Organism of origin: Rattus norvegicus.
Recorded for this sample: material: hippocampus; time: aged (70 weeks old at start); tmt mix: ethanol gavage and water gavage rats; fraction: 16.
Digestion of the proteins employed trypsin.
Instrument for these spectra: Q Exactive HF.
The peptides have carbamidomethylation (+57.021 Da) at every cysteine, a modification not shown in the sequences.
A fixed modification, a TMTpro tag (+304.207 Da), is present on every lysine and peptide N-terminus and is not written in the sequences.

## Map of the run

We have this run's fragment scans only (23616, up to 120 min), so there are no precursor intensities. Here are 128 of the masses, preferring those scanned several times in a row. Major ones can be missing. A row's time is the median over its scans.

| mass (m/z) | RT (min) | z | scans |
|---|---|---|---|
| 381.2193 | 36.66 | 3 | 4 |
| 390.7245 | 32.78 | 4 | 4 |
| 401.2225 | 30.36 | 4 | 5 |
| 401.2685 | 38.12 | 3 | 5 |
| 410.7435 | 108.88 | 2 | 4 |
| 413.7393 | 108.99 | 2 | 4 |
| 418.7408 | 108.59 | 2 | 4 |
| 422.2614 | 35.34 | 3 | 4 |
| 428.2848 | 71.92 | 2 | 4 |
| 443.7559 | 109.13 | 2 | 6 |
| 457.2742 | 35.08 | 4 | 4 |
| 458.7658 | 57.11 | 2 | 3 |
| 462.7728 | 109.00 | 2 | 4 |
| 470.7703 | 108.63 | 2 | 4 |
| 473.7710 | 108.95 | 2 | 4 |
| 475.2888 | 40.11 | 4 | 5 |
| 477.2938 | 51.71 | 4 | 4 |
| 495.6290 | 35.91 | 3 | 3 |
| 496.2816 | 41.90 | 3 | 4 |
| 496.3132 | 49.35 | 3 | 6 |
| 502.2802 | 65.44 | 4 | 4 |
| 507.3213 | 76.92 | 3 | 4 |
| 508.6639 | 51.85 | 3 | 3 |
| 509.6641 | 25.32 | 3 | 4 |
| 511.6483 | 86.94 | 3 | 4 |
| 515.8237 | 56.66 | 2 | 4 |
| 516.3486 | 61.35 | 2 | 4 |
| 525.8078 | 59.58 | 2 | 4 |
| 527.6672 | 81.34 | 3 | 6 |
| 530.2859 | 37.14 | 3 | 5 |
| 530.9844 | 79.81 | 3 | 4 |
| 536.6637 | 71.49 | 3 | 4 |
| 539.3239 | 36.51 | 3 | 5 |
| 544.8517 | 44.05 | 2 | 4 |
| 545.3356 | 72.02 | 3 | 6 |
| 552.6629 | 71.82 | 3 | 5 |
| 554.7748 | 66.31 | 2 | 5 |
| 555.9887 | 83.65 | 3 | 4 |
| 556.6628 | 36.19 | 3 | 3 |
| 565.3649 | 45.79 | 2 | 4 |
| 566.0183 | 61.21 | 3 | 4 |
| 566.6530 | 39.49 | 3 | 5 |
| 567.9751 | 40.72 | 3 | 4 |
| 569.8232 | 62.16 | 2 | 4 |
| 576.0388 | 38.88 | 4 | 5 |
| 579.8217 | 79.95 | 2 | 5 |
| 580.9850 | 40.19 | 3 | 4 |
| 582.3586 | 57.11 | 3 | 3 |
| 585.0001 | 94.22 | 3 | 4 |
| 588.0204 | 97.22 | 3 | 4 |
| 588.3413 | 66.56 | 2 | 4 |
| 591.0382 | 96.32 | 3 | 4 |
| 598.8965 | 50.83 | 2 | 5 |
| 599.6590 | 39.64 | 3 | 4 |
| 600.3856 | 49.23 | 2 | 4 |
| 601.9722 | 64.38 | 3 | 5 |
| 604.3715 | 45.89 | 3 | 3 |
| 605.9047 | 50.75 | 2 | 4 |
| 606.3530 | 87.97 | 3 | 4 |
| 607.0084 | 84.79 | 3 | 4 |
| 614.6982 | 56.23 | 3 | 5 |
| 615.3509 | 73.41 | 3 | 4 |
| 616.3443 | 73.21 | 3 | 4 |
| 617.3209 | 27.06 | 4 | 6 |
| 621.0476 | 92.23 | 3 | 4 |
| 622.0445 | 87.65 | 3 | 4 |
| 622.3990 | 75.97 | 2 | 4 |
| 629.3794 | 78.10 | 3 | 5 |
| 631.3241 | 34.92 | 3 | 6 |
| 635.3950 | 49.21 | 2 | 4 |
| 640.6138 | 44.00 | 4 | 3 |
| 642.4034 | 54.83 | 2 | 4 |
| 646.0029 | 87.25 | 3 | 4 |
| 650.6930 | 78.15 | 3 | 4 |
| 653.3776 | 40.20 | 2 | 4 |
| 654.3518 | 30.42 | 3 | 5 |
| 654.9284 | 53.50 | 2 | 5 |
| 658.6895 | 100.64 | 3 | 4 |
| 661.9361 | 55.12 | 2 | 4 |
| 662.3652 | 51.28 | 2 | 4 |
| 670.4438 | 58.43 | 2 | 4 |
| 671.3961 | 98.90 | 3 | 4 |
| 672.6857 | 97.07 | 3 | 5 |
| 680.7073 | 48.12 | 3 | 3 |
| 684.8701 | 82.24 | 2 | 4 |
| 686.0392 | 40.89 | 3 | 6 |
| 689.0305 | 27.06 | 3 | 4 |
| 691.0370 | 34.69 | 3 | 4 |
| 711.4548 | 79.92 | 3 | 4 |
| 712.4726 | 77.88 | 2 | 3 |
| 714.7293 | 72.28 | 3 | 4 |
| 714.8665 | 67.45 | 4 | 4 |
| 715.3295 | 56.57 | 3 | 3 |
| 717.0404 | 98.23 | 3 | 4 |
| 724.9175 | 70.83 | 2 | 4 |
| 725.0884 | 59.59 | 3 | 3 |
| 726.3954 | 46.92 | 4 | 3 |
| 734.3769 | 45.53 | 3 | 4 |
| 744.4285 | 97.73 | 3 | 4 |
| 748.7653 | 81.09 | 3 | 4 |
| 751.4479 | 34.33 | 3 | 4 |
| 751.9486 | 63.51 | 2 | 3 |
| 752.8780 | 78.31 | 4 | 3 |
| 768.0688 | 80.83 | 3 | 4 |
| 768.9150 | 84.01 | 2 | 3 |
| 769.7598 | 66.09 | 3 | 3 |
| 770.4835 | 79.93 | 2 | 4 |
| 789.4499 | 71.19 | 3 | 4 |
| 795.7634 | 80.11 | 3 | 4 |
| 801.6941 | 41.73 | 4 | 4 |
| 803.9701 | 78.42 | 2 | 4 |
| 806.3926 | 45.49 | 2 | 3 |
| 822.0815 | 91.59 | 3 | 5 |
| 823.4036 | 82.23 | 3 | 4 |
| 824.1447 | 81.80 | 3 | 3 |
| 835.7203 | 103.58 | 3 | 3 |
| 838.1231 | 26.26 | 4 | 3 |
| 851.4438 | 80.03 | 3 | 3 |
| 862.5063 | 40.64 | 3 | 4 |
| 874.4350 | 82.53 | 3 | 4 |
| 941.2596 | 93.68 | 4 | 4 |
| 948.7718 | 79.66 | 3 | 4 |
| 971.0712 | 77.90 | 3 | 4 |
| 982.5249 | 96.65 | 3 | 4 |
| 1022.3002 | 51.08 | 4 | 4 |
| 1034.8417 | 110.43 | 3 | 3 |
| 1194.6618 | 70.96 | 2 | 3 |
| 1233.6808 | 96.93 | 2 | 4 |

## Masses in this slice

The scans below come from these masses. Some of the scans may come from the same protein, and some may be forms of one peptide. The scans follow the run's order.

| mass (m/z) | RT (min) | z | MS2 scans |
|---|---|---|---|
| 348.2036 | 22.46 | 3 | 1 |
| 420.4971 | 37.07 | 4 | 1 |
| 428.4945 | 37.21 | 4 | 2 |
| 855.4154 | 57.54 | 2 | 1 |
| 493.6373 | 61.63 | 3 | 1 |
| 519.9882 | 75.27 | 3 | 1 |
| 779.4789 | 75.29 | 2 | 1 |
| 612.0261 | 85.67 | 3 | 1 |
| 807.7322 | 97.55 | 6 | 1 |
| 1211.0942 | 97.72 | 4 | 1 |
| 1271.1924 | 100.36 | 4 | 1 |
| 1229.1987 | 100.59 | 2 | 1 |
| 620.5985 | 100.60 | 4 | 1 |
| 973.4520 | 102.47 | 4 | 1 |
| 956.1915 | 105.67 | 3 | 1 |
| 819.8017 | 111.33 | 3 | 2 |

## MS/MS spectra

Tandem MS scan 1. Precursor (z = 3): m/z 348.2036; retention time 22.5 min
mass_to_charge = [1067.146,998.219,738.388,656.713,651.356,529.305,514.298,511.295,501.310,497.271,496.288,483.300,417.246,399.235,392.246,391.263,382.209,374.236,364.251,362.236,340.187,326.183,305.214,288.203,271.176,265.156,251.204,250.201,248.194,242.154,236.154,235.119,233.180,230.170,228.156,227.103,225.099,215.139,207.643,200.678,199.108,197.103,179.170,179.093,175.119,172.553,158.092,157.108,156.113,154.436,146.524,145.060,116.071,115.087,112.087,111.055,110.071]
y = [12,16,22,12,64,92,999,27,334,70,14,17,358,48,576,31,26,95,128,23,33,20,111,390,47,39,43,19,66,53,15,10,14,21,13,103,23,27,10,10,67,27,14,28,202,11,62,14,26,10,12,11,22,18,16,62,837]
Interpreted peaks: no assignments
Suggested sequence: no confident match

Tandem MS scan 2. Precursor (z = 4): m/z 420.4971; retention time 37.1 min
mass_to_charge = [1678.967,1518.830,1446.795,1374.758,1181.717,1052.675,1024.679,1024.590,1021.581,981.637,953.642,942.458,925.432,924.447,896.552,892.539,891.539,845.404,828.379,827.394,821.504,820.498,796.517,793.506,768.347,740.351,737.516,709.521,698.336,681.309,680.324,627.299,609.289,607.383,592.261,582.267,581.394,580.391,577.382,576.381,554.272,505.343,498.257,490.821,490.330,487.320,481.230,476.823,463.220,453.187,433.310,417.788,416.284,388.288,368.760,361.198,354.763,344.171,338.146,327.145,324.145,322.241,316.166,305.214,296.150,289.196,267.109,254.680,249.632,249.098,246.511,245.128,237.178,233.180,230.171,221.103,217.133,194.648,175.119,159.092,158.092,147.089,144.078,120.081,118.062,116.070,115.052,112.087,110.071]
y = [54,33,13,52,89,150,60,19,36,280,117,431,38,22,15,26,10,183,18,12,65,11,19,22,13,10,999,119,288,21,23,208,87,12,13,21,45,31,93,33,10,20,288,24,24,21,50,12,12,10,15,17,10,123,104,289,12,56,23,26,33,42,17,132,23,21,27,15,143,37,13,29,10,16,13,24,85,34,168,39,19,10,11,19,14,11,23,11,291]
Interpreted peaks:
y1 175.12
y2 361.20
y3 498.26
y3²⁺ 249.63
y4 627.30
y5 698.34
y6 845.40
y7 942.46
b1 737.52
b2²⁺ 417.79
b3 981.64
b4 1052.68
b5 1181.72
y1-NH3 158.09
y2-NH3 344.17
y3-NH3 481.23
y4-H2O 609.29
y5-H2O 680.32
y5-NH3 681.31
y6-H2O 827.39
y6-NH3 828.38
y7-H2O 924.45
y7-NH3 925.43
y7-NH3²⁺ 463.22
a1 709.52
a3 953.64
a4 1024.68
p 1678.97
internal PF-CO 217.13
internal PF 245.13
internal EH-H2O 249.10
internal EH 267.11
internal HW-CO 296.15
internal PFA 316.17
internal HW 324.15
internal AEH 338.15
internal EHW 453.19
internal PFAEH 582.27
internal PFAEHW 768.35
H immonium 110.07
R-NH3 immonium 112.09
F immonium 120.08
W immonium 159.09
tag ion 305.21
Suggested sequence: KPFAEHWR (prob. 99%)
Source protein: Succinate dehydrogenase [ubiquinone] flavoprotein subunit, mitochondrial (Sdha, Q920L2)

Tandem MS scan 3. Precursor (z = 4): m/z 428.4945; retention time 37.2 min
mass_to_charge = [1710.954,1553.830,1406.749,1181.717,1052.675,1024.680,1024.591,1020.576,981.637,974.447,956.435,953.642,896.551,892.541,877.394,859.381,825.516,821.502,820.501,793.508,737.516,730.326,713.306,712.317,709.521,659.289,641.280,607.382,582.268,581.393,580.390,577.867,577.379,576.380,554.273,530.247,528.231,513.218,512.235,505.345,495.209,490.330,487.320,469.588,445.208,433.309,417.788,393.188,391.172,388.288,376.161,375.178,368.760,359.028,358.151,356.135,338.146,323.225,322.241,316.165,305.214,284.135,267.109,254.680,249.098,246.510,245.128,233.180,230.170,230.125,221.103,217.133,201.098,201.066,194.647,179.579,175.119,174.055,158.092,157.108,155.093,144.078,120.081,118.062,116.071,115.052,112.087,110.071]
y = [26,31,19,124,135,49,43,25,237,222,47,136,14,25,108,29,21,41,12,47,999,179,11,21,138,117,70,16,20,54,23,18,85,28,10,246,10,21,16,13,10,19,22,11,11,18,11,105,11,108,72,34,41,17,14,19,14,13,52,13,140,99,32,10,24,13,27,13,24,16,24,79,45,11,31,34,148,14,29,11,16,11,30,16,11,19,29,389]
Compared with scan 2, this peptide measures about 31.99 Da heavier. The peaks in common include that scan's b1, b2²⁺, b3, b4, b5 and y1. Moved by the same mass: that scan's y2 to 393.19, y3 to 530.25, y4 to 659.29, y5 to 730.33, y6 to 877.39.
Interpreted peaks:
y1 175.12
y2 393.19
y3 530.25
y4 659.29
y5 730.33
y6 877.39
y7 974.45
b1 737.52
b2²⁺ 417.79
b3 981.64
b4 1052.68
b5 1181.72
y1-H2O 157.11
y1-NH3 158.09
y2-H2O 375.18
y2-NH3 376.16
y3-H2O 512.24
y3-NH3 513.22
y4-H2O 641.28
y5-H2O 712.32
y5-NH3 713.31
y6-H2O 859.38
y7-H2O 956.44
a1 709.52
a3 953.64
a4 1024.68
p 1710.95
internal PF-CO 217.13
internal PF 245.13
internal EH-H2O 249.10
internal EH 267.11
internal PFA 316.17
internal AEH 338.15
internal HW[+31.9898] 356.14
internal PFAE 445.21
internal PFAEH 582.27
H immonium 110.07
R-NH3 immonium 112.09
F immonium 120.08
tag ion 305.21
Suggested sequence: KPFAEHW[+31.9898]R (prob. 90%)
Source protein: Succinate dehydrogenase [ubiquinone] flavoprotein subunit, mitochondrial (Sdha, Q920L2)

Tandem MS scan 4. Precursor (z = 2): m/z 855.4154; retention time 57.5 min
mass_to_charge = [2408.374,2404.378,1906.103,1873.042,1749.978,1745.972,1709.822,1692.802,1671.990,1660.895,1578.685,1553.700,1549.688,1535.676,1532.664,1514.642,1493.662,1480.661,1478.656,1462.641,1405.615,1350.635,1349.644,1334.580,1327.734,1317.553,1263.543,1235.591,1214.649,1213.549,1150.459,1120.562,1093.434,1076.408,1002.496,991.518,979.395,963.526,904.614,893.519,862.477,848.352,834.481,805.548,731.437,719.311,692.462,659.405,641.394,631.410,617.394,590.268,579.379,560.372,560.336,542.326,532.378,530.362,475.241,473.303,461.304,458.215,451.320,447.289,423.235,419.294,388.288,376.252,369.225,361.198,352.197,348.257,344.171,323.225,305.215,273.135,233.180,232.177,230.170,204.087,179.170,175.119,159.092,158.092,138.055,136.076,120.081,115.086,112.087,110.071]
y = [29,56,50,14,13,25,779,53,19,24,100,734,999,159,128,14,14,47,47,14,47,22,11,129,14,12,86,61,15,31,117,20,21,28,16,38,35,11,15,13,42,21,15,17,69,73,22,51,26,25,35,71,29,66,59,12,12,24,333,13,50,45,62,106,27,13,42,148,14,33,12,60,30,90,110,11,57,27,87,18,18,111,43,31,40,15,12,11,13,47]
Interpreted peaks:
y1 175.12
y2 361.20
y3 475.24
y4 590.27
y5 719.31
y6 848.35
y7 979.40
y8 1093.43
y9 1150.46
y10 1263.54
y11 1334.58
b1 376.25
b2 447.29
b3 560.37
b4 617.39
b5 731.44
b6 862.48
b7 991.52
b8 1120.56
b9 1235.59
b10 1349.64
y1-NH3 158.09
y2-NH3 344.17
y3-NH3 458.22
y8-NH3 1076.41
y11-NH3 1317.55
a1 348.26
a2 419.29
a3 532.38
a6 834.48
a7 963.53
p 1709.82
R-NH3 immonium 112.09
W immonium 159.09
tag ion 305.22
Suggested sequence: AALGNMEEDNWR (prob. 99%)
Source protein: Succinate dehydrogenase [ubiquinone] flavoprotein subunit, mitochondrial (Sdha, Q920L2)

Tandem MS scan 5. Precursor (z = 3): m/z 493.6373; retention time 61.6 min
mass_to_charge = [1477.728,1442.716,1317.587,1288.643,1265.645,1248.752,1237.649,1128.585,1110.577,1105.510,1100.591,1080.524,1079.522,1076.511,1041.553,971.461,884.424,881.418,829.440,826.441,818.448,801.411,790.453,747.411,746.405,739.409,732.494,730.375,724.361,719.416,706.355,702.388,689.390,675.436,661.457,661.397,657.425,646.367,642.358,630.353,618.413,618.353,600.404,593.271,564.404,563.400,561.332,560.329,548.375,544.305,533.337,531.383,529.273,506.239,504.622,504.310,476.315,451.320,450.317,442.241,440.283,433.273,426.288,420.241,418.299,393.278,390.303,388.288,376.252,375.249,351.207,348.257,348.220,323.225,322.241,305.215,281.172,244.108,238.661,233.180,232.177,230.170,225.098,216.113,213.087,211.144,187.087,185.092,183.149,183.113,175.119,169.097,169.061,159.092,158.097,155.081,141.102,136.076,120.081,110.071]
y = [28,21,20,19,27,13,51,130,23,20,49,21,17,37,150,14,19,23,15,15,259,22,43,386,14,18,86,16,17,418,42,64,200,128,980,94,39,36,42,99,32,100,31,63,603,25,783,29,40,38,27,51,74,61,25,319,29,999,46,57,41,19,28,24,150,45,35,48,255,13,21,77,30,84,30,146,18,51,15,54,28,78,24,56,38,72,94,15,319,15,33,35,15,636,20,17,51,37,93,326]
Interpreted peaks:
y1 451.32
y2 564.40
y3 661.46
y4 732.49
b1 376.25
b2 504.31
b3 561.33
b4 747.41
b5 818.45
b3-NH3 544.31
a1 348.26
a2 476.32
a3 533.34
a4 719.42
a5 790.45
internal AP-CO 141.10
internal AP 169.10
internal PL-CO 183.15
internal PL 211.14
internal GW-CO 216.11
internal GW 244.11
W immonium 159.09
tag ion 305.22
Suggested sequence: AQGWAPLK (prob. 99%)
Source protein: Copine-1 (Cpne1, D4A1R8)

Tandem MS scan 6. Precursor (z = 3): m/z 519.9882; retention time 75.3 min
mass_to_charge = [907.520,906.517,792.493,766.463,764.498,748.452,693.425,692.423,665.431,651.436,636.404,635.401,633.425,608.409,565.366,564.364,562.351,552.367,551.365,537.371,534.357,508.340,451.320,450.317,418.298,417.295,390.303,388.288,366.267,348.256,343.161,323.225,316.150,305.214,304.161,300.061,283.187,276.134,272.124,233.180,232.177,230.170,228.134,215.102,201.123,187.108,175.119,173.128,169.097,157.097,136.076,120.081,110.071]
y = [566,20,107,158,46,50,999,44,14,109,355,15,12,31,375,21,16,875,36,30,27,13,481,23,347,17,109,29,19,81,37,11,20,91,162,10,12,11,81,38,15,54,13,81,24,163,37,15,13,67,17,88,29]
Interpreted peaks:
y1 451.32
y2 552.37
y3 651.44
y4 766.46
b1 418.30
b2 565.37
b3 636.40
b4 693.43
b5 792.49
b6 907.52
y2-H2O 534.36
y3-H2O 633.43
y4-H2O 748.45
a1 390.30
a2 537.37
a3 608.41
a4 665.43
a5 764.50
internal GV 157.10
internal VT-CO 173.13
internal VD-CO 187.11
internal VT 201.12
internal VD 215.10
internal AGV 228.13
internal GVD 272.12
internal FAG 276.13
internal DVT 316.15
internal AGVD 343.16
F immonium 120.08
tag ion 305.21
Suggested sequence: IFAGVDVTK (prob. 99%)
Source protein: Succinate dehydrogenase [ubiquinone] flavoprotein subunit, mitochondrial (Sdha, Q920L2)

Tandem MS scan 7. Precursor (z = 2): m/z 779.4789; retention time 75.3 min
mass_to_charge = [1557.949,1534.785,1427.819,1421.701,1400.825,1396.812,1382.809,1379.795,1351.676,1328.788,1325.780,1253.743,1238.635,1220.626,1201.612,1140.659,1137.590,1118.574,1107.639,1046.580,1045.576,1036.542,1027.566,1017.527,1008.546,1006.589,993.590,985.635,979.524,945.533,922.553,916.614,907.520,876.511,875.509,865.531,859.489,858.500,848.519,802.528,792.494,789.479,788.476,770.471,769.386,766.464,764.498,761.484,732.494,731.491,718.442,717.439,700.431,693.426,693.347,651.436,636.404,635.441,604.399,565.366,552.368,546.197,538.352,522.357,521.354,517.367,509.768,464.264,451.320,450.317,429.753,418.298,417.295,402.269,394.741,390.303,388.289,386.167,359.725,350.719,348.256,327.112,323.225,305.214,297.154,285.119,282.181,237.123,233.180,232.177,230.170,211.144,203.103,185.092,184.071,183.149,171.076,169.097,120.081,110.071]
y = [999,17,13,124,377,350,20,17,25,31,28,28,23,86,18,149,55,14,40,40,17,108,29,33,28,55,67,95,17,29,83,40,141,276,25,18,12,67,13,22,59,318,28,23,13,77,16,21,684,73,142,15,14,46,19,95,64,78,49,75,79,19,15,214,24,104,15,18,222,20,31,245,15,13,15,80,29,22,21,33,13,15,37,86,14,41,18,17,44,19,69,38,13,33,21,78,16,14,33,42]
The same neutral mass as scan 6, in a different charge state and at about the same time. Recurring here: that scan's b3, b4, b5, b6, y1, y2, y3 and y4.
Interpreted peaks:
y1 451.32
y2 552.37
y3 651.44
y4 766.46
y5 865.53
y6 922.55
y7 993.59
y8 1140.66
b1 418.30
b2 565.37
b3 636.40
b4 693.43
b5 792.49
b6 907.52
b7 1006.59
b8 1107.64
a1 390.30
a5 764.50
p-H2O²⁺ 770.47
p 1557.95
F immonium 120.08
tag ion 305.21
Suggested sequence: IFAGVDVTK (prob. 99%)
Source protein: Succinate dehydrogenase [ubiquinone] flavoprotein subunit, mitochondrial (Sdha, Q920L2)

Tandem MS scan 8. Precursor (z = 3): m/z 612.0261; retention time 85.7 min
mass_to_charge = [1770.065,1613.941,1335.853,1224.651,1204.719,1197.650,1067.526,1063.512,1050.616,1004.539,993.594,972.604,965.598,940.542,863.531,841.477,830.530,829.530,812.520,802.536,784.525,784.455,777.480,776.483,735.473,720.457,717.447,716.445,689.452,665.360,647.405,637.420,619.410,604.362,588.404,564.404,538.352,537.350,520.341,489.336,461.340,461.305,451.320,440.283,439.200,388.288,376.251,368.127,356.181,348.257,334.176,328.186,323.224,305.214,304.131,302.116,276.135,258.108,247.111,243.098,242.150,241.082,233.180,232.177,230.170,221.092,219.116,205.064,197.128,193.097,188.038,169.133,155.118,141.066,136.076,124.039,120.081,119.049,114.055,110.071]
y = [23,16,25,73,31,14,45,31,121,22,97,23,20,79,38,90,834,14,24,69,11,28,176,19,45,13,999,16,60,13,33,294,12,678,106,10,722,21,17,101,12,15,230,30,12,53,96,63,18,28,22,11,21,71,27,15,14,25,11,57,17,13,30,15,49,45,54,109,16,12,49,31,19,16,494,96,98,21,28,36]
Interpreted peaks:
y1 451.32
y2 538.35
y3 637.42
y4 784.46
y5 841.48
y6 1004.54
b1 376.25
b2 489.34
b3 604.36
b4 717.45
b5 830.53
b6 993.59
b7 1050.62
b8 1197.65
y2-H2O 520.34
y3-H2O 619.41
y4-CH4SO 720.46
y5-CH4SO 777.48
y6-CH4SO 940.54
b5-H2O 812.52
a1 348.26
a2 461.34
a4 689.45
a5 802.54
a6 965.60
internal YG-CO 193.10
internal GM[+15.9949] 205.06
internal M[+15.9949]V-CO 219.12
internal YG 221.09
internal M[+15.9949]V 247.11
internal GM[+15.9949]V 304.13
internal LYG 334.18
internal YGM[+15.9949] 368.13
Y immonium 136.08
tag ion 305.21
Suggested sequence: ALDLLYGM[+15.9949]VSK (prob. 99%)
Source protein: AP-3 complex subunit delta-1 (Ap3d1, F7F0K5)

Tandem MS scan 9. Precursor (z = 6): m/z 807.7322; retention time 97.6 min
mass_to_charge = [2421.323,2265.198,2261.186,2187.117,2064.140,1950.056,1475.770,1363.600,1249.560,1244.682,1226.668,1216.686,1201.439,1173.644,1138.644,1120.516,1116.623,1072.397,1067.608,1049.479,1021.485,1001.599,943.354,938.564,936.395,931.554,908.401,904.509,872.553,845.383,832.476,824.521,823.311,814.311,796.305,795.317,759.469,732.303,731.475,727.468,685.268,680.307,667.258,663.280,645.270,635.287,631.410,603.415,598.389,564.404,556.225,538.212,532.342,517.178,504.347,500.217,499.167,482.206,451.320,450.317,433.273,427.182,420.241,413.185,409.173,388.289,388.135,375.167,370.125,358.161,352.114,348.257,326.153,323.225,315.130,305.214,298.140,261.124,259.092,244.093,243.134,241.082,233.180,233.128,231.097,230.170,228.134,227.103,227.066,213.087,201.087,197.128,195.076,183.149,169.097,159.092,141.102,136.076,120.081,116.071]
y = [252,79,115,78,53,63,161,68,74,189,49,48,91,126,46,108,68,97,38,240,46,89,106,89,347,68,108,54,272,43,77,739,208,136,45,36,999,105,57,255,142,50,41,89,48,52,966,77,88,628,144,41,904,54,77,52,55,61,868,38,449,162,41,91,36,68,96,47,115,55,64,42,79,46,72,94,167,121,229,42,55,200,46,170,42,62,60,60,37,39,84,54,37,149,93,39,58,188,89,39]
Interpreted peaks:
y1 451.32
y2 564.40
y3 727.47
y4 824.52
y5 938.56
y6 1067.61
y7 1138.64
y16 2187.12
b1 433.27
b2 532.34
b3 631.41
b4 759.47
b5 872.55
b6 1001.60
b7 1116.62
b8 1173.64
b9 1244.68
b9-H2O 1226.67
a2 504.35
a3 603.42
a4 731.48
a9 1216.69
internal AP-CO 141.10
internal AP 169.10
internal AE 201.09
internal EP 227.10
internal VQ 228.13
internal EE-CO 231.10
internal PY-CO 233.13
internal EE-H2O 241.08
internal LE 243.13
internal EN 244.09
internal EE 259.09
internal PY 261.12
internal PAE 298.14
internal AEN 315.13
internal PPM 326.15
internal LEN[+0.9840] 358.16
internal EEE-H2O 370.13
internal NPY 375.17
internal EEE 388.14
internal PPMS 413.19
internal PAEE 427.18
internal PPMSS 500.22
internal EEEE 517.18
internal PAEEE 556.23
internal PPMSSY 663.28
internal PAEEEE 685.27
Y immonium 136.08
tag ion 305.21
Suggested sequence: QVVQLEN[+0.9840]GAPAEEEEEEEEPIPPMSSYCLLAENPYIK (prob. 90%)
Source protein: AP-3 complex subunit delta-1 (Ap3d1, F7F0K5)

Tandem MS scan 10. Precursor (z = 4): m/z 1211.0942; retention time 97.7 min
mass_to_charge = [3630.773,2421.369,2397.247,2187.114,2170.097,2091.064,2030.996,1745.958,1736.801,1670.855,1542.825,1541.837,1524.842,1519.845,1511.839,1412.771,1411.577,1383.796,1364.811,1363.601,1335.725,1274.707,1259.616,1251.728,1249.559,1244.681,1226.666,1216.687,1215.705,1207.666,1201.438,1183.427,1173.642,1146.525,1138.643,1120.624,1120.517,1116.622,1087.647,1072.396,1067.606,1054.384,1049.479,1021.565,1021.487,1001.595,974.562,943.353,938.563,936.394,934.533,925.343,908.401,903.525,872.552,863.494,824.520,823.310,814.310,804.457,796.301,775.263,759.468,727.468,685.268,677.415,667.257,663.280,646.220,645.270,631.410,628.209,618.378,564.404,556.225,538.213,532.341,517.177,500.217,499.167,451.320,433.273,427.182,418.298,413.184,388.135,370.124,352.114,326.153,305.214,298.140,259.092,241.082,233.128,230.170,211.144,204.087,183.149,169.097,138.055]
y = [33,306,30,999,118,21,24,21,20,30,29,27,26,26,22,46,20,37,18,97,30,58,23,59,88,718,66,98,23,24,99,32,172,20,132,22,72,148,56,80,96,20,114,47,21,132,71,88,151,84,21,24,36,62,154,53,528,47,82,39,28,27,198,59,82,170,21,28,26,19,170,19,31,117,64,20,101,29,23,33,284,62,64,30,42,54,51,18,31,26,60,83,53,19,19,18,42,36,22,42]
The same neutral mass as scan 9, at another charge and at about the same time. Shared peaks include scan 9's y1, y2, y3, y4, y5, y6, y7 and y16.
Interpreted peaks:
y1 451.32
y2 564.40
y3 727.47
y4 824.52
y5 938.56
y6 1067.61
y7 1138.64
y8 1251.73
y9 1364.81
y10 1524.84
y16 2187.11
y18 2397.25
b1 433.27
b2 532.34
b3 631.41
b4 759.47
b5 872.55
b6 1001.60
b7 1116.62
b8 1173.64
b9 1244.68
b11 1412.77
b13 1670.86
y7-H2O 1120.62
y16-NH3 2170.10
b9-H2O 1226.67
a9 1216.69
internal AP 169.10
internal PI-CO 183.15
internal PI 211.14
internal EE-H2O 241.08
internal EE 259.09
internal PAE 298.14
internal PPM 326.15
internal EEE-H2O 370.12
internal EEE 388.14
internal PPMS 413.18
internal PAEE 427.18
internal PPMSS 500.22
internal EEEE 517.18
internal PAEEE 556.23
internal PPMSSY 663.28
internal PAEEEE 685.27
tag ion 305.21
Suggested sequence: QVVQLEN[+0.9840]GAPAEEEEEEEEPIPPMSSYCLLAENPYIK (prob. 99%)
Source protein: AP-3 complex subunit delta-1 (Ap3d1, F7F0K5)

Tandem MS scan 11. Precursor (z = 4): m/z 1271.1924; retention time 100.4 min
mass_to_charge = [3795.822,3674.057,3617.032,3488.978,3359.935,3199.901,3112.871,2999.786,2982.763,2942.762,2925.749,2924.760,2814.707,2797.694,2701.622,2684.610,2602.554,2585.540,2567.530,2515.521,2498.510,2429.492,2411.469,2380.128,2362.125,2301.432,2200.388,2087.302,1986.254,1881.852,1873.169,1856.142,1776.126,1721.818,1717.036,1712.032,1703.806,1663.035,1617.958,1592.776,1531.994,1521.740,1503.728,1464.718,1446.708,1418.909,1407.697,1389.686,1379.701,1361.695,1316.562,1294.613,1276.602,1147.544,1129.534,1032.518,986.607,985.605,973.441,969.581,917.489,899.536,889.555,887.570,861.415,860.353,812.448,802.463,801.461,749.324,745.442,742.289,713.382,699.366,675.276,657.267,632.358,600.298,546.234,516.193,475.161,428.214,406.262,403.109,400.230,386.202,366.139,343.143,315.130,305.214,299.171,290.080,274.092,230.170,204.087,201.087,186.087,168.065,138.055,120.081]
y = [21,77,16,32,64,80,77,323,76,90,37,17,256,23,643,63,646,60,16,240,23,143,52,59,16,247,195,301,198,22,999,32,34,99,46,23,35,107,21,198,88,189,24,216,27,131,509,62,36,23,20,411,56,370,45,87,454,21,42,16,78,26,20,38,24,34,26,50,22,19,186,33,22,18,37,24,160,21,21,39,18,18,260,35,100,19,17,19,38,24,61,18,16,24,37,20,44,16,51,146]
Interpreted peaks:
y4 400.23
y6 889.56
y7 986.61
y8 1418.91
y9 1531.99
y10 1663.04
y11 1776.13
y12 1873.17
y13 1986.25
y14 2087.30
y15 2200.39
y16 2301.43
y17 2429.49
b1 406.26
b3 632.36
b4 745.44
b5 802.46
b6 917.49
b7 1032.52
b8 1147.54
b9 1294.61
b10 1407.70
b11 1464.72
b12 1521.74
b13 1592.78
b14 1721.82
b15 1881.85
b20 2380.13
y7-NH3 969.58
y12-NH3 1856.14
y17-H2O 2411.47
y18-H2O 2498.51
y19-H2O 2585.54
y20-H2O 2684.61
y21-H2O 2797.69
y22-H2O 2925.75
y23-H2O 2982.76
b8-H2O 1129.53
b9-H2O 1276.60
b10-H2O 1389.69
b11-H2O 1446.71
b12-H2O 1503.73
b14-H2O 1703.81
b20-H2O 2362.13
a10 1379.70
internal GQ 186.09
internal AE 201.09
internal EC 290.08
internal LGQ 299.17
internal GGAE 315.13
internal SLGQ 386.20
internal GDDD 403.11
internal PLMLK 887.57
F immonium 120.08
tag ion 305.21
Suggested sequence: TPELGDDDFLGGAECSLGQIVSSQTLTLPLMLKPGKPAGR (prob. 99%)
Source protein: Copine-1 (Cpne1, D4A1R8)

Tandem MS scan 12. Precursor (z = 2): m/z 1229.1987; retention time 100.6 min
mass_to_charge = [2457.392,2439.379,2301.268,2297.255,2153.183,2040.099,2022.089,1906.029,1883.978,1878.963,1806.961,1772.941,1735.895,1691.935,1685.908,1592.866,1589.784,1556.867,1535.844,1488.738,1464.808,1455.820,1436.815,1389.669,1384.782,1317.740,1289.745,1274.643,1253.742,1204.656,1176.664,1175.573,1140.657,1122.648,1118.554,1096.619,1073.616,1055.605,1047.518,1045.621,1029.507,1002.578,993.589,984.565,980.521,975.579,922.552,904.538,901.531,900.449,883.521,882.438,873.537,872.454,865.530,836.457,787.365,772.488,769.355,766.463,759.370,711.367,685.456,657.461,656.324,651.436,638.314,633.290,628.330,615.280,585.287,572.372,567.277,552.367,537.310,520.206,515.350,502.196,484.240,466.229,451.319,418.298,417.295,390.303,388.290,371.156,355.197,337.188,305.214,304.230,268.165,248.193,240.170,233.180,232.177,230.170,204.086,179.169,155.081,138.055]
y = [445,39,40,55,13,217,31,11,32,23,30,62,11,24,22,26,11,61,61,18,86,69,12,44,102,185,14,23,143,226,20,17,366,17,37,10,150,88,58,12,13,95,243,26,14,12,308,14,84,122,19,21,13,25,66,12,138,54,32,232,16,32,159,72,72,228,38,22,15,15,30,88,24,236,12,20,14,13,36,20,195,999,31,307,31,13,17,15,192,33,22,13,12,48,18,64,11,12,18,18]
Relative to scan 7, this peptide measures about 899.44 Da heavier. The peaks in common include scan 7's y1, y2, y3, y4, y5, y6, y7 and y8. Moved by the same mass: scan 7's b2 to 1464.81 (b11 here), b3 to 1535.84 (b12 here), b4 to 1592.87 (b13 here), b5 to 1691.94 (b14 here), b6 to 1806.96 (b15 here).
Interpreted peaks:
y1 451.32
y2 552.37
y3 651.44
y4 766.46
y5 865.53
y6 922.55
y7 993.59
y8 1140.66
y9 1253.74
y10 1384.78
y11 1455.82
y12 1556.87
y13 1685.91
y14 1772.94
y17 2040.10
b1 418.30
b2 515.35
b3 572.37
b4 685.46
b5 772.49
b6 901.53
b7 1002.58
b8 1073.62
b9 1204.66
b10 1317.74
b11 1464.81
b12 1535.84
b13 1592.87
b14 1691.94
b15 1806.96
b16 1906.03
y6-H2O 904.54
y7-H2O 975.58
y8-H2O 1122.65
y17-H2O 2022.09
b6-H2O 883.52
b7-H2O 984.57
b8-H2O 1055.61
a1 390.30
a4 657.46
a6 873.54
a8 1045.62
a9 1176.66
a10 1289.75
a11 1436.82
p 2457.39
internal PG 155.08
internal PGI 268.17
internal PGIS 355.20
internal PGISE 484.24
internal PGISET 585.29
tag ion 305.21
Suggested sequence: LPGISETAMIFAGVDVTK (prob. 99%)
Source protein: Succinate dehydrogenase [ubiquinone] flavoprotein subunit, mitochondrial (Sdha, Q920L2)

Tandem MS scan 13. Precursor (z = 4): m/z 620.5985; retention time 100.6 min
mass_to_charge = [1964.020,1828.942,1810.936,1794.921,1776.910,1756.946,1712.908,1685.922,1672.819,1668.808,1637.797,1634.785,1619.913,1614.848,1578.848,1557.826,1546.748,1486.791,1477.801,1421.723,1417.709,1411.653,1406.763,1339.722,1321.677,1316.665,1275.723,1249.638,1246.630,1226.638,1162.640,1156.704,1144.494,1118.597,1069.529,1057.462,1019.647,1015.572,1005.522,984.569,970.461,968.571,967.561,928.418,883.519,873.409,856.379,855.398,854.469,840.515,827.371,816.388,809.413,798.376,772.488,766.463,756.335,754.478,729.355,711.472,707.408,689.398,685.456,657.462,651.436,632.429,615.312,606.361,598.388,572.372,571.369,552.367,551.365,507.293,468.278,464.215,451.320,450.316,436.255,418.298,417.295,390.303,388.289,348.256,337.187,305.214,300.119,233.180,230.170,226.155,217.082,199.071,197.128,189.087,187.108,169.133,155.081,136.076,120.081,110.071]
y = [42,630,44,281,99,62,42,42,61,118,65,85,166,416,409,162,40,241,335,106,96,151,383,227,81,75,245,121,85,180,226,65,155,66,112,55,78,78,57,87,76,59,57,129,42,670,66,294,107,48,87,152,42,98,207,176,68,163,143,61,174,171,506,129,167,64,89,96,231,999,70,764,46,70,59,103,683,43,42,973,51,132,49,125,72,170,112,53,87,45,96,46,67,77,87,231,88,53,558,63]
Interpreted peaks: no assignments
Suggested sequence: no reliable match

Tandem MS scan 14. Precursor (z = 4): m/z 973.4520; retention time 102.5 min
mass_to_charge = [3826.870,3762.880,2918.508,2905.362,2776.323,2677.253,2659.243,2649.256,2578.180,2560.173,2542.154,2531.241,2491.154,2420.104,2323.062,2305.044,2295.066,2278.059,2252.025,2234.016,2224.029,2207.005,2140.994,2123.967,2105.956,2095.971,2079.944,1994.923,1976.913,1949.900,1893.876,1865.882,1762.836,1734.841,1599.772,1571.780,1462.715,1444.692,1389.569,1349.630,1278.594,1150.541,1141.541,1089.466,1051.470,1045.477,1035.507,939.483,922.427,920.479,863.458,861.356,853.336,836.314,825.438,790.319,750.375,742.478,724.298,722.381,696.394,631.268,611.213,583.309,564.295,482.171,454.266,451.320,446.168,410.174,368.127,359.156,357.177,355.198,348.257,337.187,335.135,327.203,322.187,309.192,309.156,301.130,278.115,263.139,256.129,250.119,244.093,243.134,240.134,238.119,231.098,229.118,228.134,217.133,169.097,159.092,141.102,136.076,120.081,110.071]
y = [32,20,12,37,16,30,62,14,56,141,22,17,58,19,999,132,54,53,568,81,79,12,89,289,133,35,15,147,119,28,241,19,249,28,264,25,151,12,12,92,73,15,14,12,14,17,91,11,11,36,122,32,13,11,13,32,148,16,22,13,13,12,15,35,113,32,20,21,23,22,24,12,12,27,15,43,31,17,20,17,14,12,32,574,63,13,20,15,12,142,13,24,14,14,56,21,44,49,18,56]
Interpreted peaks:
y2 263.14
y3 410.17
y22 2542.15
b3 564.30
b4 750.38
b5 863.46
b6 920.48
b7 1035.51
b9 1278.59
b10 1349.63
b11 1462.72
b12 1599.77
b13 1762.84
b14 1893.88
b15 1994.92
b16 2123.97
b17 2252.03
b18 2323.06
b19 2420.10
b20 2491.15
b21 2578.18
b22 2677.25
b23 2776.32
b24 2905.36
y8-CH4SO 922.43
y9-CH4SO 1051.47
y10-CH4SO 1150.54
b11-H2O 1444.69
b15-H2O 1976.91
b16-H2O 2105.96
b17-H2O 2234.02
b18-H2O 2305.04
b21-H2O 2560.17
b22-H2O 2659.24
a4 722.38
a12 1571.78
a13 1734.84
a14 1865.88
a16 2095.97
a17 2224.03
a18 2295.07
a22 2649.26
internal AP-CO 141.10
internal AP 169.10
internal VE 229.12
internal TE 231.10
internal PAS-H2O 238.12
internal APA 240.13
internal EL 243.13
internal DQ 244.09
internal NY-CO 250.12
internal PAS 256.13
internal NY 278.12
internal HY 301.13
internal AIH 322.19
internal NYG 335.14
internal PASV 355.20
internal LEN 357.18
internal TEQ 359.16
internal YGM[+15.9949] 368.13
internal PASVV 454.27
internal NYGM[+15.9949] 482.17
internal PASVVE 583.31
H immonium 110.07
F immonium 120.08
Y immonium 136.08
W immonium 159.09
Suggested sequence: GSDWLGDQDAIHYMTEQAPASVVELENYGM[+15.9949]PF (prob. 99%)
Source protein: Succinate dehydrogenase [ubiquinone] flavoprotein subunit, mitochondrial (Sdha, Q920L2)

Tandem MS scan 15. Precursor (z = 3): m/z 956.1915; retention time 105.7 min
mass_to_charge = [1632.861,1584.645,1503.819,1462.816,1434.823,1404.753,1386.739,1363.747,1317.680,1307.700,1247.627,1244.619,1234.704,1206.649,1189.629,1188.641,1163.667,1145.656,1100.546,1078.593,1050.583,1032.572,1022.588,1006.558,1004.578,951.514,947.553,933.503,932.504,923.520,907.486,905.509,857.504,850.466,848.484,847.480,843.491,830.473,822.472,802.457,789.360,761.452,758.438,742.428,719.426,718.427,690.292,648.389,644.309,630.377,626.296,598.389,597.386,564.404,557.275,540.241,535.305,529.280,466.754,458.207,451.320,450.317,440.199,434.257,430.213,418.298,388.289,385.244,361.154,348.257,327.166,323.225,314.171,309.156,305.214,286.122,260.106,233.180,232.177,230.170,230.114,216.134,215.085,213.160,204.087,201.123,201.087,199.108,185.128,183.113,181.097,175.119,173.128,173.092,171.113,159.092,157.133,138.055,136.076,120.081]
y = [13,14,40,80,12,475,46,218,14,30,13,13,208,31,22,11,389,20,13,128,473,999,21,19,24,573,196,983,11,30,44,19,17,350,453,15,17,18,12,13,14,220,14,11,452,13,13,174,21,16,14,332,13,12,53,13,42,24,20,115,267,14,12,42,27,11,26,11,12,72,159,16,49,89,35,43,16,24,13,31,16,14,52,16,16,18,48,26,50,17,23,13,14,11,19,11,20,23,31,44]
Interpreted peaks:
y1 451.32
y2 598.39
y3 761.45
y4 848.48
y5 947.55
y6 1078.59
y7 1206.65
y8 1307.70
y9 1404.75
y10 1503.82
y11 1632.86
b1 434.26
b2 535.31
b3 648.39
b4 719.43
b5 850.47
b6 951.51
b7 1050.58
b8 1163.67
b9 1234.70
b10 1363.75
b11 1462.82
y4-H2O 830.47
y7-H2O 1188.64
y7-NH3 1189.63
y9-H2O 1386.74
b3-H2O 630.38
b6-H2O 933.50
b7-H2O 1032.57
b8-H2O 1145.66
a5 822.47
a6 923.52
a7 1022.59
a11 1434.82
internal LA-CO 157.13
internal PT-CO 171.11
internal AE-CO 173.09
internal TV-CO 173.13
internal PT-H2O 181.10
internal TV-H2O 183.11
internal LA 185.13
internal PT 199.11
internal AE 201.09
internal TV 201.12
internal VL 213.16
internal TQ 230.11
internal QM 260.11
internal PTQ-H2O 309.16
internal LAE 314.17
internal PTQ 327.17
internal TQM 361.15
internal TVLA 385.24
internal PTQM 458.21
internal PTQMV 557.28
internal PTQMVS 644.31
F immonium 120.08
Y immonium 136.08
tag ion 305.21
Suggested sequence: ETLAMTVLAEVPTQMVSYFK (prob. 99%)
Source protein: Copine-1 (Cpne1, D4A1R8)

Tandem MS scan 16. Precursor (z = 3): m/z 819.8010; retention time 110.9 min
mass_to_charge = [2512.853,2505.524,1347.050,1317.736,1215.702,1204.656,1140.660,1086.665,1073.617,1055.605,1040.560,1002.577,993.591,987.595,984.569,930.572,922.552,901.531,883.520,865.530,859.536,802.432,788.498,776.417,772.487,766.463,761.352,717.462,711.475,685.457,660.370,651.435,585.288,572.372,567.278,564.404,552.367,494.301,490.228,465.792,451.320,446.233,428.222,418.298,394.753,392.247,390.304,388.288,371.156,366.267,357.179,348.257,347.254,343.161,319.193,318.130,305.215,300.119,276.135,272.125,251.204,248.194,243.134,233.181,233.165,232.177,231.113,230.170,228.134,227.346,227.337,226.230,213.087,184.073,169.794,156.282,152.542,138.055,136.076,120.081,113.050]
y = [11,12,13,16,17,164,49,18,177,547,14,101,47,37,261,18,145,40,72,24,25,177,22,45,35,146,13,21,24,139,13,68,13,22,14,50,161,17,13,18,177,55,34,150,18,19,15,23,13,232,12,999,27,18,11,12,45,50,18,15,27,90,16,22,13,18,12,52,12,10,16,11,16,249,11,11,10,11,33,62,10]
Same neutral mass as scan 12, at another charge, but 10 min later. Shared peaks include that scan's y1, y2, y3, y4, y5, y6, y7 and y8.
Interpreted peaks:
y1 451.32
y2 552.37
y3 651.44
y4 766.46
y5 865.53
y6 922.55
y7 993.59
y8 1140.66
b1 418.30
b3 572.37
b4 685.46
b5 772.49
b6 901.53
b7 1002.58
b8 1073.62
b9 1204.66
b10 1317.74
b6-H2O 883.52
b7-H2O 984.57
b8-H2O 1055.61
a1 390.30
internal AGV 228.13
internal GVD 272.13
internal FAG 276.14
internal SET-H2O 300.12
internal SET 318.13
internal AGVD 343.16
internal PGISET 585.29
F immonium 120.08
tag ion 305.22
Suggested sequence: LPGISETAMIFAGVDVTK (prob. 99%)
Source protein: Succinate dehydrogenase [ubiquinone] flavoprotein subunit, mitochondrial (Sdha, Q920L2)

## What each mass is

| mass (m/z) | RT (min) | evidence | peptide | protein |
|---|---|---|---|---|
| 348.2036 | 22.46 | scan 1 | unknown | - |
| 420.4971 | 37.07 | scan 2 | KPFAEHWR | Sdha |
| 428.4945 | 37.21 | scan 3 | KPFAEHW[+31.9898]R | Sdha |
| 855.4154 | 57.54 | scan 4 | AALGNMEEDNWR | Sdha |
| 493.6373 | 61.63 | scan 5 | AQGWAPLK | Cpne1 |
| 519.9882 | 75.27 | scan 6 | IFAGVDVTK | Sdha |
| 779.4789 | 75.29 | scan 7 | IFAGVDVTK | Sdha |
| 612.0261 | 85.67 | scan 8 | ALDLLYGM[+15.9949]VSK | Ap3d1 |
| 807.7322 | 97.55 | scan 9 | QVVQLEN[+0.9840]GAPAEEEEEEEEPIPPMSSYCLLAENPYIK | Ap3d1 |
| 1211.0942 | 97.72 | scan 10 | QVVQLEN[+0.9840]GAPAEEEEEEEEPIPPMSSYCLLAENPYIK | Ap3d1 |
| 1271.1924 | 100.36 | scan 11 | TPELGDDDFLGGAECSLGQIVSSQTLTLPLMLKPGKPAGR | Cpne1 |
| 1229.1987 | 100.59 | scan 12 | LPGISETAMIFAGVDVTK | Sdha |
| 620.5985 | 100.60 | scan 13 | unknown | - |
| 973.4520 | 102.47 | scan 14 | GSDWLGDQDAIHYMTEQAPASVVELENYGM[+15.9949]PF | Sdha |
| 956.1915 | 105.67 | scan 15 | ETLAMTVLAEVPTQMVSYFK | Cpne1 |
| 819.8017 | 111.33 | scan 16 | LPGISETAMIFAGVDVTK | Sdha |

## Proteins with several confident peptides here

- Scans 2, 3, 4, 6, 7, 12, 14 and 16: 5 peptides of Succinate dehydrogenase [ubiquinone] flavoprotein subunit, mitochondrial (Sdha, Q920L2). These scans cover residues 101-112, 121-152, 372-389 and 608-615 of its 656 residues.
- Scans 5, 11 and 15: 3 peptides of Copine-1 (Cpne1, D4A1R8). These scans cover residues 84-123 and 494-521 of its 536 residues.
- Scans 8, 9 and 10: 2 peptides of AP-3 complex subunit delta-1 (Ap3d1, F7F0K5). These scans cover residues 360-370 and 947-983 of its 1204 residues.